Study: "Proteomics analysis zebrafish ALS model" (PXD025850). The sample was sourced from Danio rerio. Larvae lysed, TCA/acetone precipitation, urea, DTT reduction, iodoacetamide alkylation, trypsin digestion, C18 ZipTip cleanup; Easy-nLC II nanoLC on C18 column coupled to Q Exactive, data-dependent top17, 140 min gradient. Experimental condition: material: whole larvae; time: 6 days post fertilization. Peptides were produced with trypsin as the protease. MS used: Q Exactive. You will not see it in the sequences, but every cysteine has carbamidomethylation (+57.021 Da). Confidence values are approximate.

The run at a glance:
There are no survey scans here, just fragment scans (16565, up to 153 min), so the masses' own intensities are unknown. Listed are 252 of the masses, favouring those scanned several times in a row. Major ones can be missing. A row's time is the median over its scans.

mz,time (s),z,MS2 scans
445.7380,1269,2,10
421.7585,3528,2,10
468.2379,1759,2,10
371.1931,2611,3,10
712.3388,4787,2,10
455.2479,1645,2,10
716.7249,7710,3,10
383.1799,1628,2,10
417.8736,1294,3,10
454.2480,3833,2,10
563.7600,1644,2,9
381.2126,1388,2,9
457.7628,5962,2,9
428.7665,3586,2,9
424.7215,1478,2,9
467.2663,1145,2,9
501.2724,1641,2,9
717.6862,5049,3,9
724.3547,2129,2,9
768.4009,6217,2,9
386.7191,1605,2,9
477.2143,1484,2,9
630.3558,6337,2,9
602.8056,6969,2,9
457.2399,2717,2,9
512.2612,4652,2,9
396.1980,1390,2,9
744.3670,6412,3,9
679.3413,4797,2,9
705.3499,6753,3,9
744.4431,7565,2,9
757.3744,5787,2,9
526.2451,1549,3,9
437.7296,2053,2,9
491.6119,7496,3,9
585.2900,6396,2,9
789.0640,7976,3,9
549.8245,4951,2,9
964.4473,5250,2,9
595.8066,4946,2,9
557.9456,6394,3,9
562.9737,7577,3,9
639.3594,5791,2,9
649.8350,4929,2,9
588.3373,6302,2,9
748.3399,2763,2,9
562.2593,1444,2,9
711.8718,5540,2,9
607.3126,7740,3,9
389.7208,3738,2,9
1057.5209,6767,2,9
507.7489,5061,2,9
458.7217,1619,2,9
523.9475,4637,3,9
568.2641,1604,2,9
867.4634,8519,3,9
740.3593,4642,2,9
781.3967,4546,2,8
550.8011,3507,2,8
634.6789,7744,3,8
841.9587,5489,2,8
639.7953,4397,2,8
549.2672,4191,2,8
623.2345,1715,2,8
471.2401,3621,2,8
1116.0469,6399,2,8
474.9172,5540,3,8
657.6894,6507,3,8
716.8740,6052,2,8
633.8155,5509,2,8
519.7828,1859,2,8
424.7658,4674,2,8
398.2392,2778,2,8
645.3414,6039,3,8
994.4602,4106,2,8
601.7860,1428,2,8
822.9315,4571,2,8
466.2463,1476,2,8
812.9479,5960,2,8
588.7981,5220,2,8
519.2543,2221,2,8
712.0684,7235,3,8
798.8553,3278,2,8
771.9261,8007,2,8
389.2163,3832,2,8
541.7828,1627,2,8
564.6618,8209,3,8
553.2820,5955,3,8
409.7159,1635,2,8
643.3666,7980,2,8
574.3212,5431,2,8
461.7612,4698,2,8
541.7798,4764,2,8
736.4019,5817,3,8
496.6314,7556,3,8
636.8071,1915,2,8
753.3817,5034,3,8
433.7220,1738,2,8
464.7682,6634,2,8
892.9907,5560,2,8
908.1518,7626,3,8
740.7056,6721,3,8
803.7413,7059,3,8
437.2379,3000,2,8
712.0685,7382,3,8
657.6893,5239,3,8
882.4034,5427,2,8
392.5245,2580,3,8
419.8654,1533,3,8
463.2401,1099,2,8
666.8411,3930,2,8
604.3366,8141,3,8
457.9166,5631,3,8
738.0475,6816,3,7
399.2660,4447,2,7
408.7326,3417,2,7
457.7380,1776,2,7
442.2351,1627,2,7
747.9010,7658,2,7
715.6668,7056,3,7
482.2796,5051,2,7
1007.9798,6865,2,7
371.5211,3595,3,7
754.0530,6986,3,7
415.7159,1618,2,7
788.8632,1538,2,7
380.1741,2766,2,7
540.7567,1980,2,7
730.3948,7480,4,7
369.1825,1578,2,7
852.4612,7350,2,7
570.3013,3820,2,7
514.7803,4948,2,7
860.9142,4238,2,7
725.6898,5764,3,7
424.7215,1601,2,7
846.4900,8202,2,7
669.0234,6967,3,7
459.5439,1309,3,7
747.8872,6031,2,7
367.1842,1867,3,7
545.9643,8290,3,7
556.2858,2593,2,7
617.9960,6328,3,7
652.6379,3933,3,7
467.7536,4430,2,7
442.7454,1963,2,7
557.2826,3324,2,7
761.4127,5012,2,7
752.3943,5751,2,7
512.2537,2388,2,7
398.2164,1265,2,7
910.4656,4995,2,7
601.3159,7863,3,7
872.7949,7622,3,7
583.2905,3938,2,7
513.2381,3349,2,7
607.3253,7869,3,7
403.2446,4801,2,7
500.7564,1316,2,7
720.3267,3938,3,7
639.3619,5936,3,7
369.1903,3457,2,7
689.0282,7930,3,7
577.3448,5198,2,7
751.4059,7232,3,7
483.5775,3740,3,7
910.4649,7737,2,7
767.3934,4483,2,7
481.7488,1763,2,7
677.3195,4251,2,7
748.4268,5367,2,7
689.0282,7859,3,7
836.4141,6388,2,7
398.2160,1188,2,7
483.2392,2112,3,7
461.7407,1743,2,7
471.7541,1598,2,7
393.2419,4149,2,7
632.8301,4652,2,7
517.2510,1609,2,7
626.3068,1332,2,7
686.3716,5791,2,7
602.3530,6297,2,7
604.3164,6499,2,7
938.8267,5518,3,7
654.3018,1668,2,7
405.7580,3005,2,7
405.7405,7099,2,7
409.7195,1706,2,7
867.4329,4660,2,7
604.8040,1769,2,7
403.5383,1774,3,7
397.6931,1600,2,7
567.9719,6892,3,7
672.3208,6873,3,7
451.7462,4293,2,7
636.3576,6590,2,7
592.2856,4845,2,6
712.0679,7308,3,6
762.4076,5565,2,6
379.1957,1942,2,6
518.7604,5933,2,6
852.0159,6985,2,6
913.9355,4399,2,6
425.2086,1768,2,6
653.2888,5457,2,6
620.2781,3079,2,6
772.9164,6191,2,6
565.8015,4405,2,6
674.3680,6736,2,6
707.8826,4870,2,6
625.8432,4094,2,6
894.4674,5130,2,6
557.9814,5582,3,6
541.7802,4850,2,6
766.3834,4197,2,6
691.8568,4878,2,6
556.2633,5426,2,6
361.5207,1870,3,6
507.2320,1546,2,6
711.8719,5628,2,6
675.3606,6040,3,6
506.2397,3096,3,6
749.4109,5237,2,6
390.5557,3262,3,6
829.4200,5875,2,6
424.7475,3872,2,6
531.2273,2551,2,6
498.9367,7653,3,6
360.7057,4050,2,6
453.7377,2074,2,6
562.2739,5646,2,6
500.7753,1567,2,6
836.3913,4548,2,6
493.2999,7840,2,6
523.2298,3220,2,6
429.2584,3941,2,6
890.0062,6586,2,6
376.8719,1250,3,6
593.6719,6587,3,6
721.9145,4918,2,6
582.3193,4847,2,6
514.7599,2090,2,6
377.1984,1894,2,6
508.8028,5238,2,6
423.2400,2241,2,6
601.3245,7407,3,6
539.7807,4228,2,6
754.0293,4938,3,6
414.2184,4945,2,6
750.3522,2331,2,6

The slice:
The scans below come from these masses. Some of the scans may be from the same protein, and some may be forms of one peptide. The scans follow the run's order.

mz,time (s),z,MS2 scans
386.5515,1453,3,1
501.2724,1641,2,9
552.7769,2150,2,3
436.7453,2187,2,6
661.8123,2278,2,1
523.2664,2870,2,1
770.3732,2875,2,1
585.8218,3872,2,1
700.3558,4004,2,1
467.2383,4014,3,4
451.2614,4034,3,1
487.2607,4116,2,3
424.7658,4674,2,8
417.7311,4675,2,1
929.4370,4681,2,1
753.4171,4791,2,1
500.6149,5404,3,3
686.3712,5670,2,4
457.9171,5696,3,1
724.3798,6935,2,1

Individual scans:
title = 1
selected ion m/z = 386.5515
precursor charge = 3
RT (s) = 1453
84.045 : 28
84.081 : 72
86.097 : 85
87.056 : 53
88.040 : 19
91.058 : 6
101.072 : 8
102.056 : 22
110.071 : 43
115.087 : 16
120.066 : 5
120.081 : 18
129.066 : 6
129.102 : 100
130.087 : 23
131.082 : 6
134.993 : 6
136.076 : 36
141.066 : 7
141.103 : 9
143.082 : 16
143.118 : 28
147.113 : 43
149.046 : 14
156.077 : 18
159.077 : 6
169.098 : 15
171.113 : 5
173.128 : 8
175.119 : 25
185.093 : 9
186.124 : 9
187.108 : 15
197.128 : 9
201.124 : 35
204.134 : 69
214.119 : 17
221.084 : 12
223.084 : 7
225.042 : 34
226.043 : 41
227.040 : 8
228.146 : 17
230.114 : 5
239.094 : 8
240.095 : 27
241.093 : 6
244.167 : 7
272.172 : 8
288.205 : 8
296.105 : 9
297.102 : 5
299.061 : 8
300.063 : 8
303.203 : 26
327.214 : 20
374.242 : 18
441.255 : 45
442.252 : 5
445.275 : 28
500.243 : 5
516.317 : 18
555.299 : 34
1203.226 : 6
Assigned peaks:
immonium K-NH3: 84.081
immonium N: 87.056
y1-H2O: 129.102
y1-NH3: 130.087
y1: 147.113
y2-H2O: 186.124
y2-NH3: 187.108
y2: 204.134
int(AAA): 214.119
b2: 228.146
int(SAA): 230.114
y3: 303.203
b3: 327.214
y4: 374.242
b4: 441.255
y5: 445.275
y6: 516.317
b5: 555.299
Candidate sequences:
* RAVNNSAAAVGK [secure]

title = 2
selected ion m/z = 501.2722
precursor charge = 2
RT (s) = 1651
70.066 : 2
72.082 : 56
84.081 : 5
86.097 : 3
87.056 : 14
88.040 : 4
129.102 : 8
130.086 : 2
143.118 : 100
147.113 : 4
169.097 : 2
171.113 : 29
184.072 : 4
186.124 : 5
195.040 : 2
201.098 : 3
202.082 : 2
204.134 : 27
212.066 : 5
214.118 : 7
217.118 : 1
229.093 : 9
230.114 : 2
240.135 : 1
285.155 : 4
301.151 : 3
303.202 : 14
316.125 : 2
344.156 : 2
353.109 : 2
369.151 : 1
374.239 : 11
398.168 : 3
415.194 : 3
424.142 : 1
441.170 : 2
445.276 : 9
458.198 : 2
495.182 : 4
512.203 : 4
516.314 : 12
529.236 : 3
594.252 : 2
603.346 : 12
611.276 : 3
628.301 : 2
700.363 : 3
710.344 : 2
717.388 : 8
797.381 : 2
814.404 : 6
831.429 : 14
Compared with scan 1, the neutral mass is about 156.10 Da lighter. The peaks in common include scan 1's y1, y2, y3, y4, y5 and y6. Shifted by that mass: scan 1's b3 to 171.113 (b2 here), b4 to 285.155 (b3 here).
Assigned peaks:
immonium V: 72.082
immonium K-NH3: 84.081
immonium N: 87.056
y1-H2O: 129.102
y1-NH3: 130.086
a2: 143.118
y1: 147.113
b2: 171.113
int(NS-H2O): 184.072
y2-H2O: 186.124
int(NN-CO): 201.098
int(NS): 202.082
y2: 204.134
int(VN): 214.118
int(NN): 229.093
int(SAA): 230.114
b3: 285.155
int(SAAA): 301.151
y3: 303.202
int(NNS): 316.125
int(NSAA): 344.156
y4: 374.239
int(VNNS): 415.194
y5: 445.276
y6: 516.314
y7: 603.346
b7-NH3: 611.276
b7: 628.301
y8-NH3: 700.363
y8: 717.388
y9-NH3: 814.404
y9: 831.429
Candidate sequences:
* AVNNSAAAVGK [secure]

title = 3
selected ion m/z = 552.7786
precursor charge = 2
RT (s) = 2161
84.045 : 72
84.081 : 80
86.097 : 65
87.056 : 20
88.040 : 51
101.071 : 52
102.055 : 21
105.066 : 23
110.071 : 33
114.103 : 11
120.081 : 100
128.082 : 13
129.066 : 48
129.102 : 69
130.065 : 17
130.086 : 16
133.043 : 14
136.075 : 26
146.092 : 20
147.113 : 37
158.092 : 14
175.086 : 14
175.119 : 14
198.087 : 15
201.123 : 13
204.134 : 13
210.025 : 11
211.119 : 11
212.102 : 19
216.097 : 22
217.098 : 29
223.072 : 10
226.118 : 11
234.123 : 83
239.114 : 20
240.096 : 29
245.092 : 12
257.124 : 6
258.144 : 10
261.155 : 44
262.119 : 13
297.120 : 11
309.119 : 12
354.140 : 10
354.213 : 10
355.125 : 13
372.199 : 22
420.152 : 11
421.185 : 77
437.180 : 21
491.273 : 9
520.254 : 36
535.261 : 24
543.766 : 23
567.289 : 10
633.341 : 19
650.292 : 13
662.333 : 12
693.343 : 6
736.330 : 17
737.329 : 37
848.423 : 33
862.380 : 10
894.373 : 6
Assigned peaks:
immonium Q-NH3: 84.045
immonium K-NH3: 84.081
immonium L/I: 86.097
a1: 101.071
y1-H2O: 129.102
y1-NH3: 130.086
immonium C(cam): 133.043
y1: 147.113
int(GGT-H2O): 198.087
y2: 204.134
int(GGT): 216.097
b2-H2O: 239.114
b2-NH3: 240.096
b2: 257.124
y3: 261.155
b3-NH3: 297.120
b4-NH3: 354.140
y4: 421.185
y5: 520.254
p-H2O(2+): 543.766
b6-H2O: 567.289
y6: 633.341
y9: 848.423
Candidate sequences:
* QQGGTLVCGGK [secure]

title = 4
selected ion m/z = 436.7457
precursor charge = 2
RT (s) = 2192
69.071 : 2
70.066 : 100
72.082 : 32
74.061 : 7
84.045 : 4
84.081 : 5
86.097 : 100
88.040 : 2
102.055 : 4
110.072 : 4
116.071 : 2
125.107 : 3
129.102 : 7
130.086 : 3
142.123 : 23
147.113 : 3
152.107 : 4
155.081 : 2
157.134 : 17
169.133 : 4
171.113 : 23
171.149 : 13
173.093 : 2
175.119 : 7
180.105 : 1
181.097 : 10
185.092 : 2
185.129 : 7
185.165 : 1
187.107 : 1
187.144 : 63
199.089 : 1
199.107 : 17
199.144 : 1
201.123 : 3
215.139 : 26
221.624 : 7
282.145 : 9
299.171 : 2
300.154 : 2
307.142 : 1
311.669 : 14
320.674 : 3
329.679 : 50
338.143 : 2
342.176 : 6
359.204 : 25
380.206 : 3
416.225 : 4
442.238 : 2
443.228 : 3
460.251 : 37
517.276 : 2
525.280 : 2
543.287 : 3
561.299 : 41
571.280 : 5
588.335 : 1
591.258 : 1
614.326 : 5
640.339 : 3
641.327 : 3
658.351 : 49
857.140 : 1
Assigned peaks:
immonium P: 70.066
immonium T: 74.061
immonium L/I: 86.097
int(TP-CO): 171.113
y1: 175.119
int(TP-H2O): 181.097
int(PS): 185.092
a2: 187.144
int(TP): 199.107
b2: 215.139
y4-H2O(2+): 221.624
int(TPT-H2O): 282.145
int(TPT): 300.154
y6-H2O(2+): 320.674
y6(2+): 329.679
y3-NH3: 342.176
y3: 359.204
y7(2+): 380.206
y4-H2O: 442.238
y4-NH3: 443.228
y4: 460.251
y5-H2O: 543.287
y5: 561.299
y6-H2O: 640.339
y6-NH3: 641.327
y6: 658.351
Candidate sequences:
* ITPTTPSR [secure]

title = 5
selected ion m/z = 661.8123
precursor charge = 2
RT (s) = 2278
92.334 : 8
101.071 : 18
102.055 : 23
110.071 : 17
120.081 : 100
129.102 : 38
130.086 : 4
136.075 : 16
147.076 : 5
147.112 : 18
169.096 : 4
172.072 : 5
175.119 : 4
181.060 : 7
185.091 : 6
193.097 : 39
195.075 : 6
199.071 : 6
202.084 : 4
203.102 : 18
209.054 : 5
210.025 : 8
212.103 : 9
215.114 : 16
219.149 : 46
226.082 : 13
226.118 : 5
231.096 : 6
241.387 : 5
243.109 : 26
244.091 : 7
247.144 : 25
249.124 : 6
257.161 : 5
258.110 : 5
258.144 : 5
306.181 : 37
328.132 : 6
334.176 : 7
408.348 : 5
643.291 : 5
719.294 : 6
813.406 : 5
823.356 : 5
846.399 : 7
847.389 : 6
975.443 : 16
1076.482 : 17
Assigned peaks:
immonium Q: 101.071
immonium E: 102.055
immonium F: 120.081
y1-H2O: 129.102
y1-NH3: 130.086
y1: 147.112
a2: 219.149
b2: 247.144
y2-H2O: 257.161
y2-NH3: 258.144
y7: 846.399
y8: 975.443
y9: 1076.482
Candidate sequences:
* VFTEGEQEQQK [favoured]

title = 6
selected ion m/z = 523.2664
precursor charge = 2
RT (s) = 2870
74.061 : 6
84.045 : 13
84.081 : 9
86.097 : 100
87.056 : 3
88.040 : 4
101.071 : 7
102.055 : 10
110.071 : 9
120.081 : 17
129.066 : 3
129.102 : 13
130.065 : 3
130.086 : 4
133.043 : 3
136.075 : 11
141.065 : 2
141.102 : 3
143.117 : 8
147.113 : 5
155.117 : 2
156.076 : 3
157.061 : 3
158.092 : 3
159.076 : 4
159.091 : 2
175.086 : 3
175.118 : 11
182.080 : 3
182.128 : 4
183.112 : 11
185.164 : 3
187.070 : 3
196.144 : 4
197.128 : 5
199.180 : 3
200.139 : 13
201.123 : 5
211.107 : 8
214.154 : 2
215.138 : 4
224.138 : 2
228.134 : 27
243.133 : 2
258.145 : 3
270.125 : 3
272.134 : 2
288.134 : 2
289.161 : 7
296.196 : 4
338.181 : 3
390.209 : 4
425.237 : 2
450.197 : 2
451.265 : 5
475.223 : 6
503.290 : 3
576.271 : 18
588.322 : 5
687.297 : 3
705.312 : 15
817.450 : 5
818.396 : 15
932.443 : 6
Assigned peaks:
immonium T: 74.061
immonium E-H2O: 84.045
immonium L/I: 86.097
immonium N: 87.056
immonium E: 102.055
int(TG-H2O): 141.065
y1-NH3: 158.092
int(TG): 159.076
y1: 175.118
int(GE): 187.070
a2: 200.139
b2-NH3: 211.107
int(LE-CO): 215.138
b2: 228.134
int(LE): 243.133
y2-NH3: 272.134
y2: 289.161
y4: 475.223
y5: 576.271
y6-H2O: 687.297
y6: 705.312
y7: 818.396
y8: 932.443
Candidate sequences:
* INLETGENR [secure]

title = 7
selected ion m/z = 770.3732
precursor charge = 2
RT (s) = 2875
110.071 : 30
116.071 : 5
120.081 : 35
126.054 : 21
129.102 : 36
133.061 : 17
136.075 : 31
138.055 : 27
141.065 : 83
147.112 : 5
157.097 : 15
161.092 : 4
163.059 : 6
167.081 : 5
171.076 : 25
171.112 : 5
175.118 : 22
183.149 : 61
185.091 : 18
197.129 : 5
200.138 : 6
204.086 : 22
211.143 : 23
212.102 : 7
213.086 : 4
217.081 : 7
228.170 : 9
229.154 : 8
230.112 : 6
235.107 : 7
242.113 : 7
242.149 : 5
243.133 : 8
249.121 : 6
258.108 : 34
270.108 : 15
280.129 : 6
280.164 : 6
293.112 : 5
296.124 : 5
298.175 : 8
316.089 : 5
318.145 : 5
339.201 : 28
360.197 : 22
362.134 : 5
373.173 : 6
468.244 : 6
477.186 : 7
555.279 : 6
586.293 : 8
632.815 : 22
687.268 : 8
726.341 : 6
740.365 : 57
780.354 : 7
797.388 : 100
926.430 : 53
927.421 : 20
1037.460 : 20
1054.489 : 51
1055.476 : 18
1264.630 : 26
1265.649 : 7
Assigned peaks:
int(SP-CO): 157.097
a2: 161.092
int(SP-H2O): 167.081
b2-H2O: 171.076
y1: 175.118
int(PI-CO): 183.149
int(SP): 185.091
int(PI): 211.143
int(GPG): 212.102
int(IQ): 242.149
b3-H2O: 258.108
int(SPI-H2O): 280.164
int(SPI): 298.175
int(PIQ): 339.201
y3: 360.197
b4: 373.173
b5-H2O: 468.244
y5: 586.293
y12(2+): 632.815
y7: 740.365
y8-NH3: 780.354
y8: 797.388
y9: 926.430
y10-NH3: 1037.460
y10: 1054.489
y12: 1264.630
Candidate sequences:
* STSPIQEGPGPEGQR [secure]

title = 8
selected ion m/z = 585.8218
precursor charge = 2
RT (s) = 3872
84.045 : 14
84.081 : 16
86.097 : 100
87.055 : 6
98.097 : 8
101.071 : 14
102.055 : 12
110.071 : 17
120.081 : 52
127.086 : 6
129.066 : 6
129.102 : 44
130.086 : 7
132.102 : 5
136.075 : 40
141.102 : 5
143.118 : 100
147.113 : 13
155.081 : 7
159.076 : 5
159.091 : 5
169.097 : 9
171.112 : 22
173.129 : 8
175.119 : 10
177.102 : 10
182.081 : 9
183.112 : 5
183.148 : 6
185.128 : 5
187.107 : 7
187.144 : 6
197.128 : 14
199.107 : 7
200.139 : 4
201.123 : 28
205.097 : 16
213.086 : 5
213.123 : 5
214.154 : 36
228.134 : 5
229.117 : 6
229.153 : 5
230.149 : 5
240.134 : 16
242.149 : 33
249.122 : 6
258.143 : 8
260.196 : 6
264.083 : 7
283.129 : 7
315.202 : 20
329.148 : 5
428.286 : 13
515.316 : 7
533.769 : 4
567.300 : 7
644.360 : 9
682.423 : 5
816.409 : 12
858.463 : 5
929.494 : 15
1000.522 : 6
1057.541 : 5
Assigned peaks:
immonium K-NH3: 84.081
immonium L/I: 86.097
int(GA-CO): 101.071
int(GA): 129.066
y1-H2O: 129.102
y1-NH3: 130.086
int(PA-CO): 141.102
a2: 143.118
y1: 147.113
int(PA): 169.097
b2: 171.112
y2-H2O: 200.139
y2-NH3: 201.123
int(DP): 213.086
a3: 214.154
int(ID): 229.117
b3: 242.149
y3: 315.202
y6: 644.360
y8: 858.463
y9: 929.494
y10: 1000.522
y11: 1057.541
Candidate sequences:
* IGAADVTIDPAK [probable]

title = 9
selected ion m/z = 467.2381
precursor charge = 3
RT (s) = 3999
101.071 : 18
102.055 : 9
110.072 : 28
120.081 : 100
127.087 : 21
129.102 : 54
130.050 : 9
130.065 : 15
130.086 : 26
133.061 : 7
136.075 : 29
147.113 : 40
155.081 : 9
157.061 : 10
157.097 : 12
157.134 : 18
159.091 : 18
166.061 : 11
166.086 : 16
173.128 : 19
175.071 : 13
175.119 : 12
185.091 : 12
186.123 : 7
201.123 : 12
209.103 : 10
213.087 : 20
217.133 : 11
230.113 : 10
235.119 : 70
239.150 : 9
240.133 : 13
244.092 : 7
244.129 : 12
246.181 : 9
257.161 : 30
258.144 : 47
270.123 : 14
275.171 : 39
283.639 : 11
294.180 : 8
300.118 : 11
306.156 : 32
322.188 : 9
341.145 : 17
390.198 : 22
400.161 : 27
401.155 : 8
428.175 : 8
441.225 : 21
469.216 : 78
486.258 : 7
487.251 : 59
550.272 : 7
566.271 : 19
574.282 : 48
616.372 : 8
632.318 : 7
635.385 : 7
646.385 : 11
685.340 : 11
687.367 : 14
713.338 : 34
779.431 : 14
Assigned peaks:
immonium Q: 101.071
immonium H: 110.072
immonium F: 120.081
y1-H2O: 129.102
y1-NH3: 130.086
immonium Y: 136.075
y1: 147.113
int(SP-CO): 157.097
int(LS-CO): 173.128
int(SP): 185.091
int(LS): 201.123
int(HA): 209.103
int(PD): 213.087
b2: 235.119
int(DQ): 244.092
y4(2+): 244.129
y2-H2O: 257.161
y2-NH3: 258.144
y2: 275.171
b5(2+): 283.639
int(SPD): 300.118
b3: 306.156
int(PDQ): 341.145
y3: 390.198
int(SPDQ): 428.175
a4: 441.225
b4: 469.216
y4: 487.251
b5: 566.271
y5: 574.282
a6: 685.340
y6: 687.367
b6: 713.338
Candidate sequences:
* PHAYPFLSPDQK [secure]

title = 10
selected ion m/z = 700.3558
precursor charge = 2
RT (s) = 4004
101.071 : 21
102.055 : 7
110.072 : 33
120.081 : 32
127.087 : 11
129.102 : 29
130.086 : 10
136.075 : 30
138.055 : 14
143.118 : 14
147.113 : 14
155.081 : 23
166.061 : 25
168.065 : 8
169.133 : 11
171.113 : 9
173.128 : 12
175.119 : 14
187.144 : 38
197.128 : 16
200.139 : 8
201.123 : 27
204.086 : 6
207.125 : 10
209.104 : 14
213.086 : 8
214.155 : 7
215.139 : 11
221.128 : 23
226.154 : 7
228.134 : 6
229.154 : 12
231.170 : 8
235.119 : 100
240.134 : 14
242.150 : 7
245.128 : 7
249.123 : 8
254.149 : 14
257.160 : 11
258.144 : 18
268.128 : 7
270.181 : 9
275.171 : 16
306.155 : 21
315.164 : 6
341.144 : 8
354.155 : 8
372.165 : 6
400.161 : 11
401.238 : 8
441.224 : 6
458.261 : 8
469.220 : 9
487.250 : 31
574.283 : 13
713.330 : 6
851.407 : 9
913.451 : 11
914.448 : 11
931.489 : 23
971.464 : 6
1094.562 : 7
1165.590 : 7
Same neutral mass as scan 9, at another charge and at about the same time. Shared peaks include that scan's b2, b3, b4, y1, y2, y4 and y5.
Assigned peaks:
immonium Q: 101.071
immonium H: 110.072
immonium F: 120.081
y1-H2O: 129.102
y1-NH3: 130.086
immonium Y: 136.075
y1: 147.113
int(LS-CO): 173.128
int(LS): 201.123
a2: 207.125
int(HA): 209.104
int(PD): 213.086
b2: 235.119
int(PF): 245.128
y2-H2O: 257.160
y2-NH3: 258.144
y2: 275.171
b3: 306.155
int(PDQ): 341.144
int(HAY): 372.165
a4: 441.224
b4: 469.220
y4: 487.250
y5: 574.283
b8: 913.451
b8 isotope: 914.448
y8: 931.489
y9: 1094.562
y10: 1165.590
Candidate sequences:
* PHAYPFLSPDQK [secure]

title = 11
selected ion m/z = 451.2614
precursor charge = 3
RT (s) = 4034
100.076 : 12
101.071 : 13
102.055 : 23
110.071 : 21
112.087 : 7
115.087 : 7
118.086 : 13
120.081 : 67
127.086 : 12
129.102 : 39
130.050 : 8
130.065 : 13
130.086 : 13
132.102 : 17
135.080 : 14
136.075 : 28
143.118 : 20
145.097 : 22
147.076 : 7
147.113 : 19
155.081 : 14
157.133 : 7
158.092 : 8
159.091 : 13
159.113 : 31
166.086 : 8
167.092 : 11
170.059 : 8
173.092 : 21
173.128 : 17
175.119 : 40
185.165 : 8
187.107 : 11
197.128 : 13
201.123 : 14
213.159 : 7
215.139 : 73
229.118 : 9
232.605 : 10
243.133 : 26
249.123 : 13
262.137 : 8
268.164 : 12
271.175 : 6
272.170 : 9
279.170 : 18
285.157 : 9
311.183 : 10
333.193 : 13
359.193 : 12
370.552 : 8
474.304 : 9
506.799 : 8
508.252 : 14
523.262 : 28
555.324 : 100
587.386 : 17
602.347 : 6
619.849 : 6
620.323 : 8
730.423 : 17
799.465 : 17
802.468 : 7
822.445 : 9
Assigned peaks:
immonium E: 102.055
immonium R-NH3: 112.087
y1-NH3: 158.092
y1: 175.119
a2: 215.139
b2: 243.133
y2-NH3: 271.175
int(PGR): 311.183
y10(3+): 370.552
y4: 474.304
y9(2+): 506.799
int(PGRPD): 523.262
y10(2+): 555.324
y5: 587.386
y11(2+): 619.849
y7: 799.465
Candidate sequences:
* IEPGRPDISVIR [secure]

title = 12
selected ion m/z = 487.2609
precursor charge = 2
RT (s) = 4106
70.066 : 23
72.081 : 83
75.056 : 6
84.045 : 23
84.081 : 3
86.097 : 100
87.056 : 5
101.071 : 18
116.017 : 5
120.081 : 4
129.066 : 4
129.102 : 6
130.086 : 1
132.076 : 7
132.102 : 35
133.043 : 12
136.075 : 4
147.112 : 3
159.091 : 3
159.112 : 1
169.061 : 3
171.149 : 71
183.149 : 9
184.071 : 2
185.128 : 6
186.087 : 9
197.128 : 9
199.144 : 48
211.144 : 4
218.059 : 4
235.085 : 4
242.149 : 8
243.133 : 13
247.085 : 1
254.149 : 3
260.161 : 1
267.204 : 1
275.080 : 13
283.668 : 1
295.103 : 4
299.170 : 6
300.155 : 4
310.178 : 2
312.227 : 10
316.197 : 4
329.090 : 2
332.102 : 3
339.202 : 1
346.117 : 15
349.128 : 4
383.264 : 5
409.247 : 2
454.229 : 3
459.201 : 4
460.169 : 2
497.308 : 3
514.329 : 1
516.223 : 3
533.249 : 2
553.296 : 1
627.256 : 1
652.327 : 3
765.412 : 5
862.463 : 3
Assigned peaks:
immonium V: 72.081
immonium Q-NH3: 84.045
immonium L/I: 86.097
immonium N: 87.056
immonium Q: 101.071
y1: 132.102
immonium C(cam): 133.043
a2: 171.149
int(IA): 185.128
int(AN): 186.087
b2: 199.144
int(CG): 218.059
y2-H2O: 242.149
y2-NH3: 243.133
int(NC-CO): 247.085
y2: 260.161
int(NC): 275.080
y3-H2O: 299.170
y3-NH3: 300.155
b3: 312.227
int(NCG): 332.102
int(ANC): 346.117
b4: 383.264
y4-H2O: 459.201
b5: 497.308
Candidate sequences:
* VVIANCGQL [secure]

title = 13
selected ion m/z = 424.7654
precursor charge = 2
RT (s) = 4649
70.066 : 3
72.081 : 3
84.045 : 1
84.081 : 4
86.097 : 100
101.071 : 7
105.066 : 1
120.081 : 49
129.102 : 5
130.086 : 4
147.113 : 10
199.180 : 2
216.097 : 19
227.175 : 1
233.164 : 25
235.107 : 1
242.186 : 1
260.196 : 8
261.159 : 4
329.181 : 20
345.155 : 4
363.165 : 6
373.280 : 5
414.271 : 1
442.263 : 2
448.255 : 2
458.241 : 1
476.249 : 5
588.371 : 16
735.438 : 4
Assigned peaks:
immonium Q-NH3: 84.045
immonium K-NH3: 84.081
immonium L/I: 86.097
immonium Q: 101.071
immonium F: 120.081
y1-H2O: 129.102
y1-NH3: 130.086
y1: 147.113
int(LI-CO): 199.180
int(SQ): 216.097
int(LI): 227.175
a2: 233.164
int(FS): 235.107
y2-H2O: 242.186
y2: 260.196
b2: 261.159
int(SQL): 329.181
int(FSQ-H2O): 345.155
int(FSQ): 363.165
y3: 373.280
int(SQLI): 442.263
a4: 448.255
b4-H2O: 458.241
b4: 476.249
y5: 588.371
y6: 735.438
Candidate sequences:
* LFSQLIK [secure]

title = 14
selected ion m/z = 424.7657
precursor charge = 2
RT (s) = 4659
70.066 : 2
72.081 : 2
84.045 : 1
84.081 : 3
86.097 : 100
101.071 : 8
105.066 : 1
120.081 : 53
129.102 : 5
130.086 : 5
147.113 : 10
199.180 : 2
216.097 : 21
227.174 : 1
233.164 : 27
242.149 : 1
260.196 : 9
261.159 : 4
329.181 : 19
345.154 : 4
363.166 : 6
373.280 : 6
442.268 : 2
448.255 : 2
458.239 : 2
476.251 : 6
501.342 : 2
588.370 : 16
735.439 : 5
The same precursor as scan 13 and at about the same time. The peaks in common include that scan's b2, b4, y1, y2, y3, y5 and y6.
Assigned peaks:
immonium Q-NH3: 84.045
immonium K-NH3: 84.081
immonium L/I: 86.097
immonium Q: 101.071
immonium F: 120.081
y1-H2O: 129.102
y1-NH3: 130.086
y1: 147.113
int(LI-CO): 199.180
int(SQ): 216.097
int(LI): 227.174
a2: 233.164
int(QL): 242.149
y2: 260.196
b2: 261.159
int(SQL): 329.181
int(FSQ-H2O): 345.154
int(FSQ): 363.166
y3: 373.280
int(SQLI): 442.268
a4: 448.255
b4-H2O: 458.239
b4: 476.251
y4: 501.342
y5: 588.370
y6: 735.439
Candidate sequences:
* LFSQLIK [secure]

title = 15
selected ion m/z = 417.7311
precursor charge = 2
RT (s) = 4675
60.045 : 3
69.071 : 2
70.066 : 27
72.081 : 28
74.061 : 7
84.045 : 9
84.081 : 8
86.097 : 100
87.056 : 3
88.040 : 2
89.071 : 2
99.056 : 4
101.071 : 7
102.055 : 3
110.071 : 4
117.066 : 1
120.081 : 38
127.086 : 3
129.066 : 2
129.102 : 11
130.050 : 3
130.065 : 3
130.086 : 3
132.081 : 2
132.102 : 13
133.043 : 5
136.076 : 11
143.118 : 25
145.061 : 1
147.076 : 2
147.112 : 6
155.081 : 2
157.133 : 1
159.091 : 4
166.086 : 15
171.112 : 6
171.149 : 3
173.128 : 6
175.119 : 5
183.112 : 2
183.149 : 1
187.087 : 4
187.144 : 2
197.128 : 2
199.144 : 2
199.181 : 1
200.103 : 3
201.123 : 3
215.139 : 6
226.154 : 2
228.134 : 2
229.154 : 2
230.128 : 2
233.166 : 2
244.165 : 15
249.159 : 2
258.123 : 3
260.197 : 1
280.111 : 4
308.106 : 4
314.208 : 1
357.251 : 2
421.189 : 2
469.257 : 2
Assigned peaks:
immonium P: 70.066
immonium K-NH3: 84.081
immonium L/I: 86.097
immonium F: 120.081
y1-H2O: 129.102
y1-NH3: 130.086
immonium C(cam): 133.043
a2: 143.118
y1: 147.112
b2: 171.112
y2-H2O: 226.154
y2: 244.165
int(CF-CO): 280.111
int(CF): 308.106
y3: 357.251
int(LCF): 421.189
Candidate sequences:
* GLCFLPK [probable]

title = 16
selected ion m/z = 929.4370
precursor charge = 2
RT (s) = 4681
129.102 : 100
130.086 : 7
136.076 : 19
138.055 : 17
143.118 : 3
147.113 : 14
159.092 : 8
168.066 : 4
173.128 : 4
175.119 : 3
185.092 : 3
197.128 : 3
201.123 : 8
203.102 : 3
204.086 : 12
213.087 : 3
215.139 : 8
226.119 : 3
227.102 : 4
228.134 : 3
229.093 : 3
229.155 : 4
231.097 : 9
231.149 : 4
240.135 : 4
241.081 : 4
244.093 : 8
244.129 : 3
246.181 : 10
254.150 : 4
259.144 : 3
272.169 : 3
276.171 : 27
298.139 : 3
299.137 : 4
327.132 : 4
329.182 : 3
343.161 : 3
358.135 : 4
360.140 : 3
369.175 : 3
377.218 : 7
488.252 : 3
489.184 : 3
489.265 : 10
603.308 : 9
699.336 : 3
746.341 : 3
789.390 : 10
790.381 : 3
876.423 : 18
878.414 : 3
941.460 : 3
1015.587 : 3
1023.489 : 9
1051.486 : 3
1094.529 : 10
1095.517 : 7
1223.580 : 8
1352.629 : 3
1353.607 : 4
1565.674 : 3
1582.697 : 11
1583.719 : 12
Assigned peaks:
y1-H2O: 129.102
y1-NH3: 130.086
y1: 147.113
immonium W: 159.092
y2-NH3: 229.155
y2: 246.181
b2-NH3: 259.144
b2: 276.171
int(NEV): 343.161
int(NNE): 358.135
int(TEE): 360.140
b3: 377.218
b4-H2O: 488.252
int(TEEE): 489.184
y4: 489.265
y5: 603.308
b6-H2O: 746.341
y6: 789.390
y7: 876.423
y8: 1023.489
y9: 1094.529
y10: 1223.580
y13-NH3: 1565.674
y13: 1582.697
Candidate sequences:
* FKTEEEAFSWNNEVK [secure]

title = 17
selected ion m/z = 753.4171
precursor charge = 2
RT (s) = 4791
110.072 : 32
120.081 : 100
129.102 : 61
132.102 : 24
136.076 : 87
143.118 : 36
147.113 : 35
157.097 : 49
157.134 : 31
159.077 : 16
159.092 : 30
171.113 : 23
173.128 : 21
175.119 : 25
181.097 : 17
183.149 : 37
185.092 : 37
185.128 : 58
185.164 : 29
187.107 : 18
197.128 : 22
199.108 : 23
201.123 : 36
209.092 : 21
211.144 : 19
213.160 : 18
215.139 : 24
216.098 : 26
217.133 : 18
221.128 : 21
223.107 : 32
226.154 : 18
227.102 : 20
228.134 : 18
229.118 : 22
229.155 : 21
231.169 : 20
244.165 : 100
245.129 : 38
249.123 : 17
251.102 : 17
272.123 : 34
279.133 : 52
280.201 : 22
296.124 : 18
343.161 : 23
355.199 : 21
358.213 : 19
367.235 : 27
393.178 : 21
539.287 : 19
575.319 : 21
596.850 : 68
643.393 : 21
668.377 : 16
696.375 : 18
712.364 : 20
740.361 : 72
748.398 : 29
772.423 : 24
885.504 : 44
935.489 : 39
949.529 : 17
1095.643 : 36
Assigned peaks:
y1-H2O: 129.102
y1: 147.113
a2: 199.108
b2-H2O: 209.092
y2-H2O: 226.154
b2: 227.102
y2: 244.165
b3-H2O: 296.124
y3-NH3: 355.199
b4-H2O: 393.178
y11(2+): 596.850
y7: 772.423
y8: 885.504
y10: 1095.643
Candidate sequences:
* EPSPPILEGTLQPK [secure]

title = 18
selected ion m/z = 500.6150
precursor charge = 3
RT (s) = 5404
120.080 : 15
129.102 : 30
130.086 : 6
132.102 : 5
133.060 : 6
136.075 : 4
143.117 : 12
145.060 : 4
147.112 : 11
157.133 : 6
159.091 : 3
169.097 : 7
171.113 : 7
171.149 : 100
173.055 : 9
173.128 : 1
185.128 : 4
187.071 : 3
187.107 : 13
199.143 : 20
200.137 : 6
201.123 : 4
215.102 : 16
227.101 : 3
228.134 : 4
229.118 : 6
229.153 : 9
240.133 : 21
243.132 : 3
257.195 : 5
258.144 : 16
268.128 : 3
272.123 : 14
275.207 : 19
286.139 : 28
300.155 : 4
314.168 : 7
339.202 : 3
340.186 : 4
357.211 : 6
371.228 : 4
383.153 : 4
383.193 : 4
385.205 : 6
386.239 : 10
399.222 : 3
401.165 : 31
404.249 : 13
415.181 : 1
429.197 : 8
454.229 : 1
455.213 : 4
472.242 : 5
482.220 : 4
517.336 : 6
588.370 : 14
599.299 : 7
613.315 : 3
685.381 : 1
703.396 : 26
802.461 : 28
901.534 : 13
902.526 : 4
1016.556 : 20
Assigned peaks:
y1-H2O: 129.102
y1-NH3: 130.086
int(GL-CO): 143.117
int(DG-CO): 145.060
y1: 147.112
int(AI-CO): 157.133
int(GL): 171.113
a2: 171.149
int(DG): 173.055
int(AI): 185.128
int(DA): 187.071
int(VD-CO): 187.107
b2: 199.143
int(LD-CO): 201.123
int(VD): 215.102
int(LD): 229.118
int(EK-H2O): 240.133
int(IE): 243.132
y2-H2O: 257.195
int(EK): 258.144
int(VDG): 272.123
y2: 275.207
int(DGL): 286.139
int(DAI): 300.155
b3: 314.168
int(IEK): 371.228
int(VDGL): 385.205
y3-H2O: 386.239
int(VDAI): 399.222
int(DGLD): 401.165
y3: 404.249
int(DVVD): 429.197
y4: 517.336
y5: 588.370
b6: 599.299
y6-H2O: 685.381
y6: 703.396
y7: 802.461
y8: 901.534
y9: 1016.556
Candidate sequences:
* VVDGLDVVDAIEKK [secure]

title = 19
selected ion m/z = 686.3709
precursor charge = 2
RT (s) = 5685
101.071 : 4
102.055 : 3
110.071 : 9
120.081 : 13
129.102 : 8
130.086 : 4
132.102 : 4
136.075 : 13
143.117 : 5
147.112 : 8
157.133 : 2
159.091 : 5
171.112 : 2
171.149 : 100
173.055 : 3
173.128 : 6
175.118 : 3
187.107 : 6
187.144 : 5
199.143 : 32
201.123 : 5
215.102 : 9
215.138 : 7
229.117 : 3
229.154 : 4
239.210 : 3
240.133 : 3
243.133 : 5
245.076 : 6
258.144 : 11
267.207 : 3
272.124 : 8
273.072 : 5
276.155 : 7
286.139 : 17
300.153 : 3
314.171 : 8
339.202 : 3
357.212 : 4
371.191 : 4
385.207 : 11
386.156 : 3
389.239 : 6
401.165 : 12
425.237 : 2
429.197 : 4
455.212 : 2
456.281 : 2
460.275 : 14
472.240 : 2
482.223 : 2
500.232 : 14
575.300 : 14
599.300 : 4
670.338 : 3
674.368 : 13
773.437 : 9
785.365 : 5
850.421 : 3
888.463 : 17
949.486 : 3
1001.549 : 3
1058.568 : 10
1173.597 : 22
Compared with scan 18, this peptide measures about 128.10 Da lighter. The peaks in common include scan 18's b2, b3, b6 and y1. Moved by the same mass: scan 18's y3 to 276.155 (y2 here), y4 to 389.239 (y3 here), y5 to 460.275 (y4 here), y6 to 575.300 (y5 here), y7 to 674.368 (y6 here).
Assigned peaks:
immonium E: 102.055
y1-H2O: 129.102
y1-NH3: 130.086
int(GL-CO): 143.117
y1: 147.112
int(GL): 171.112
a2: 171.149
int(DG): 173.055
int(VD-CO): 187.107
b2: 199.143
int(LD-CO): 201.123
int(VD): 215.102
int(IE-CO): 215.138
int(LD): 229.117
int(IE): 243.133
y2-H2O: 258.144
int(VDG): 272.124
y2: 276.155
int(DGL): 286.139
int(DAI): 300.153
b3: 314.171
b4: 371.191
int(VDGL): 385.207
y3: 389.239
int(DGLD): 401.165
int(DVVD): 429.197
y4: 460.275
y5: 575.300
b6: 599.300
y6: 674.368
y7: 773.437
y8: 888.463
y9: 1001.549
y10: 1058.568
y11: 1173.597
Candidate sequences:
* VVDGLDVVDAIEK [secure]

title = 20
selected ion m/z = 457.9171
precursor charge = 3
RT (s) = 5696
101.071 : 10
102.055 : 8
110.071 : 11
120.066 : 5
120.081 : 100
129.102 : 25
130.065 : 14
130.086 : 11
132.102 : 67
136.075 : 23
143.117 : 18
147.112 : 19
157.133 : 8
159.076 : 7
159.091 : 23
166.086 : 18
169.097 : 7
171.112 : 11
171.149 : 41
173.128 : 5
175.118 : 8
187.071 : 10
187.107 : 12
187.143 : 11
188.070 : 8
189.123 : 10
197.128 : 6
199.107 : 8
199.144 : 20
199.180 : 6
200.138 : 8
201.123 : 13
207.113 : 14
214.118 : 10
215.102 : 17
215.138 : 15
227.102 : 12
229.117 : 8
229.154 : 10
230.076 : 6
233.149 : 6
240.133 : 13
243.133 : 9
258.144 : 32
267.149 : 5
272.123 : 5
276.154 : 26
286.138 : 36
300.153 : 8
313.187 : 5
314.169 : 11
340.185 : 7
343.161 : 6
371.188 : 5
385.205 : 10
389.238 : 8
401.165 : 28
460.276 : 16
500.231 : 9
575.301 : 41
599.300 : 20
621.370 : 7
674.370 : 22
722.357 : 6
The same neutral mass as scan 19, in a different charge state and at about the same time. The peaks in common include that scan's b4, b6, y1, y2, y3, y4, y5 and y6.
Assigned peaks:
immonium E: 102.055
y1-H2O: 129.102
y1-NH3: 130.086
y1: 147.112
a2: 171.149
b2: 199.144
y2-H2O: 258.144
int(VDG): 272.123
y2: 276.154
int(DGL): 286.138
int(DAI): 300.153
b3: 314.169
b4: 371.188
int(VDGL): 385.205
y3: 389.238
int(DGLD): 401.165
y4: 460.276
y5: 575.301
b6: 599.300
y6: 674.370
Candidate sequences:
* VVDGLDVVDAIEK [secure]

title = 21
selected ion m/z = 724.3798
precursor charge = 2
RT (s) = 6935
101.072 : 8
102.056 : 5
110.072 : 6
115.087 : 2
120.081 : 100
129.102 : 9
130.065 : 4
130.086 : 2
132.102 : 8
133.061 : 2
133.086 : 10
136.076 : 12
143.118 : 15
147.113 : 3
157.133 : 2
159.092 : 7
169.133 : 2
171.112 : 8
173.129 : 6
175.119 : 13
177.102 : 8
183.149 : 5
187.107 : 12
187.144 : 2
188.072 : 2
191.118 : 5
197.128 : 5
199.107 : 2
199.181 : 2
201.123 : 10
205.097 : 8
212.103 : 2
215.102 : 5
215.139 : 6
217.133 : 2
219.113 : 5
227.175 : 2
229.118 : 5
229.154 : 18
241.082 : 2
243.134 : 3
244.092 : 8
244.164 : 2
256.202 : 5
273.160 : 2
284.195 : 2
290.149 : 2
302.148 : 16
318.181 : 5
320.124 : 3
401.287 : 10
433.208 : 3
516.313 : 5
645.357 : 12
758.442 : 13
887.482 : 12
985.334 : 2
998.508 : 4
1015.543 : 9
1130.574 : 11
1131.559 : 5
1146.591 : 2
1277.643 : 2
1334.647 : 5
Assigned peaks:
immonium Q: 101.072
immonium E: 102.056
immonium F: 120.081
a2: 143.118
b2: 171.112
y1: 175.119
int(GF-CO): 177.102
int(LI-CO): 199.181
int(DL-CO): 201.123
int(GF): 205.097
int(EI-CO): 215.139
int(LI): 227.175
int(DL): 229.118
int(EI): 243.134
int(DQ): 244.092
b3: 318.181
int(GFD): 320.124
y3: 401.287
b4: 433.208
y4: 516.313
y5: 645.357
y6: 758.442
y7: 887.482
y8-NH3: 998.508
y8: 1015.543
y9: 1130.574
y10: 1277.643
y11: 1334.647
Candidate sequences:
* LGFDQEIEDLIR [probable]

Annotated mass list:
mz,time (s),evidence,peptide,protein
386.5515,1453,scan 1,RAVNNSAAAVGK,aldoab
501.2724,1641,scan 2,AVNNSAAAVGK,aldoab
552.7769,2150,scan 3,QQGGTLVCGGK,aldh7a1
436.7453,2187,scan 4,ITPTTPSR,a variant or close relative of aldoab
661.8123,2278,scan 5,VFTEGEQEQQK (uncertain),"ncam1b, if the peptide is right"
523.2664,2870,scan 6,INLETGENR,lrp1aa
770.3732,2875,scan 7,STSPIQEGPGPEGQR,coro7
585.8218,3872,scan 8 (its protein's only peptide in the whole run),IGAADVTIDPAK,si:ch211-125o16.4 (rests on one peptide)
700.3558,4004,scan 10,PHAYPFLSPDQK,aldoab
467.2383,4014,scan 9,PHAYPFLSPDQK,aldoab
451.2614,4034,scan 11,IEPGRPDISVIR,ncam1b
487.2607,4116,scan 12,VVIANCGQL,ppiab
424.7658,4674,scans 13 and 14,LFSQLIK,aldoab
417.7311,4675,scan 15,GLCFLPK,coro7
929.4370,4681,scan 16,FKTEEEAFSWNNEVK,aldh7a1
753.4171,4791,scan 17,EPSPPILEGTLQPK,ncam1b
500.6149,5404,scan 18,VVDGLDVVDAIEKK,ppiab
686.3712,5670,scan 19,VVDGLDVVDAIEK,ppiab
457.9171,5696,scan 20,VVDGLDVVDAIEK,ppiab
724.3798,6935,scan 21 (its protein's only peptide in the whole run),LGFDQEIEDLIR,tmem178b (rests on one peptide)

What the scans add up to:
- Scans 1, 2, 4, 9, 10, 13 and 14: 5 peptides of Fructose-bisphosphate aldolase (aldoab, Q6P043) or of its close relatives.
- Scans 3 and 16: 2 peptides of Alpha-aminoadipic semialdehyde dehydrogenase isoform X1 (aldh7a1, A0AC58GIV1). These scans cover residues 141-151 and 189-203 of its 290 residues.
- Scans 7 and 15: 2 peptides of Coronin-7 isoform X1 (coro7, A0AC58IY37). These scans cover residues 666-680 and 778-784 of its 923 residues.
- Scans 11 and 17: 2 peptides of Neural cell adhesion molecule 1b isoform X1 (ncam1b, A0A8M3B0V3). These scans cover residues 60-71 and 627-640 of its 1054 residues. Scan 5 may belong here too.
- Scans 12, 18, 19 and 20: 3 peptides of Peptidyl-prolyl cis-trans isomerase (ppiab, Q6PC53). These scans cover residues 132-145 and 156-164 of its 164 residues.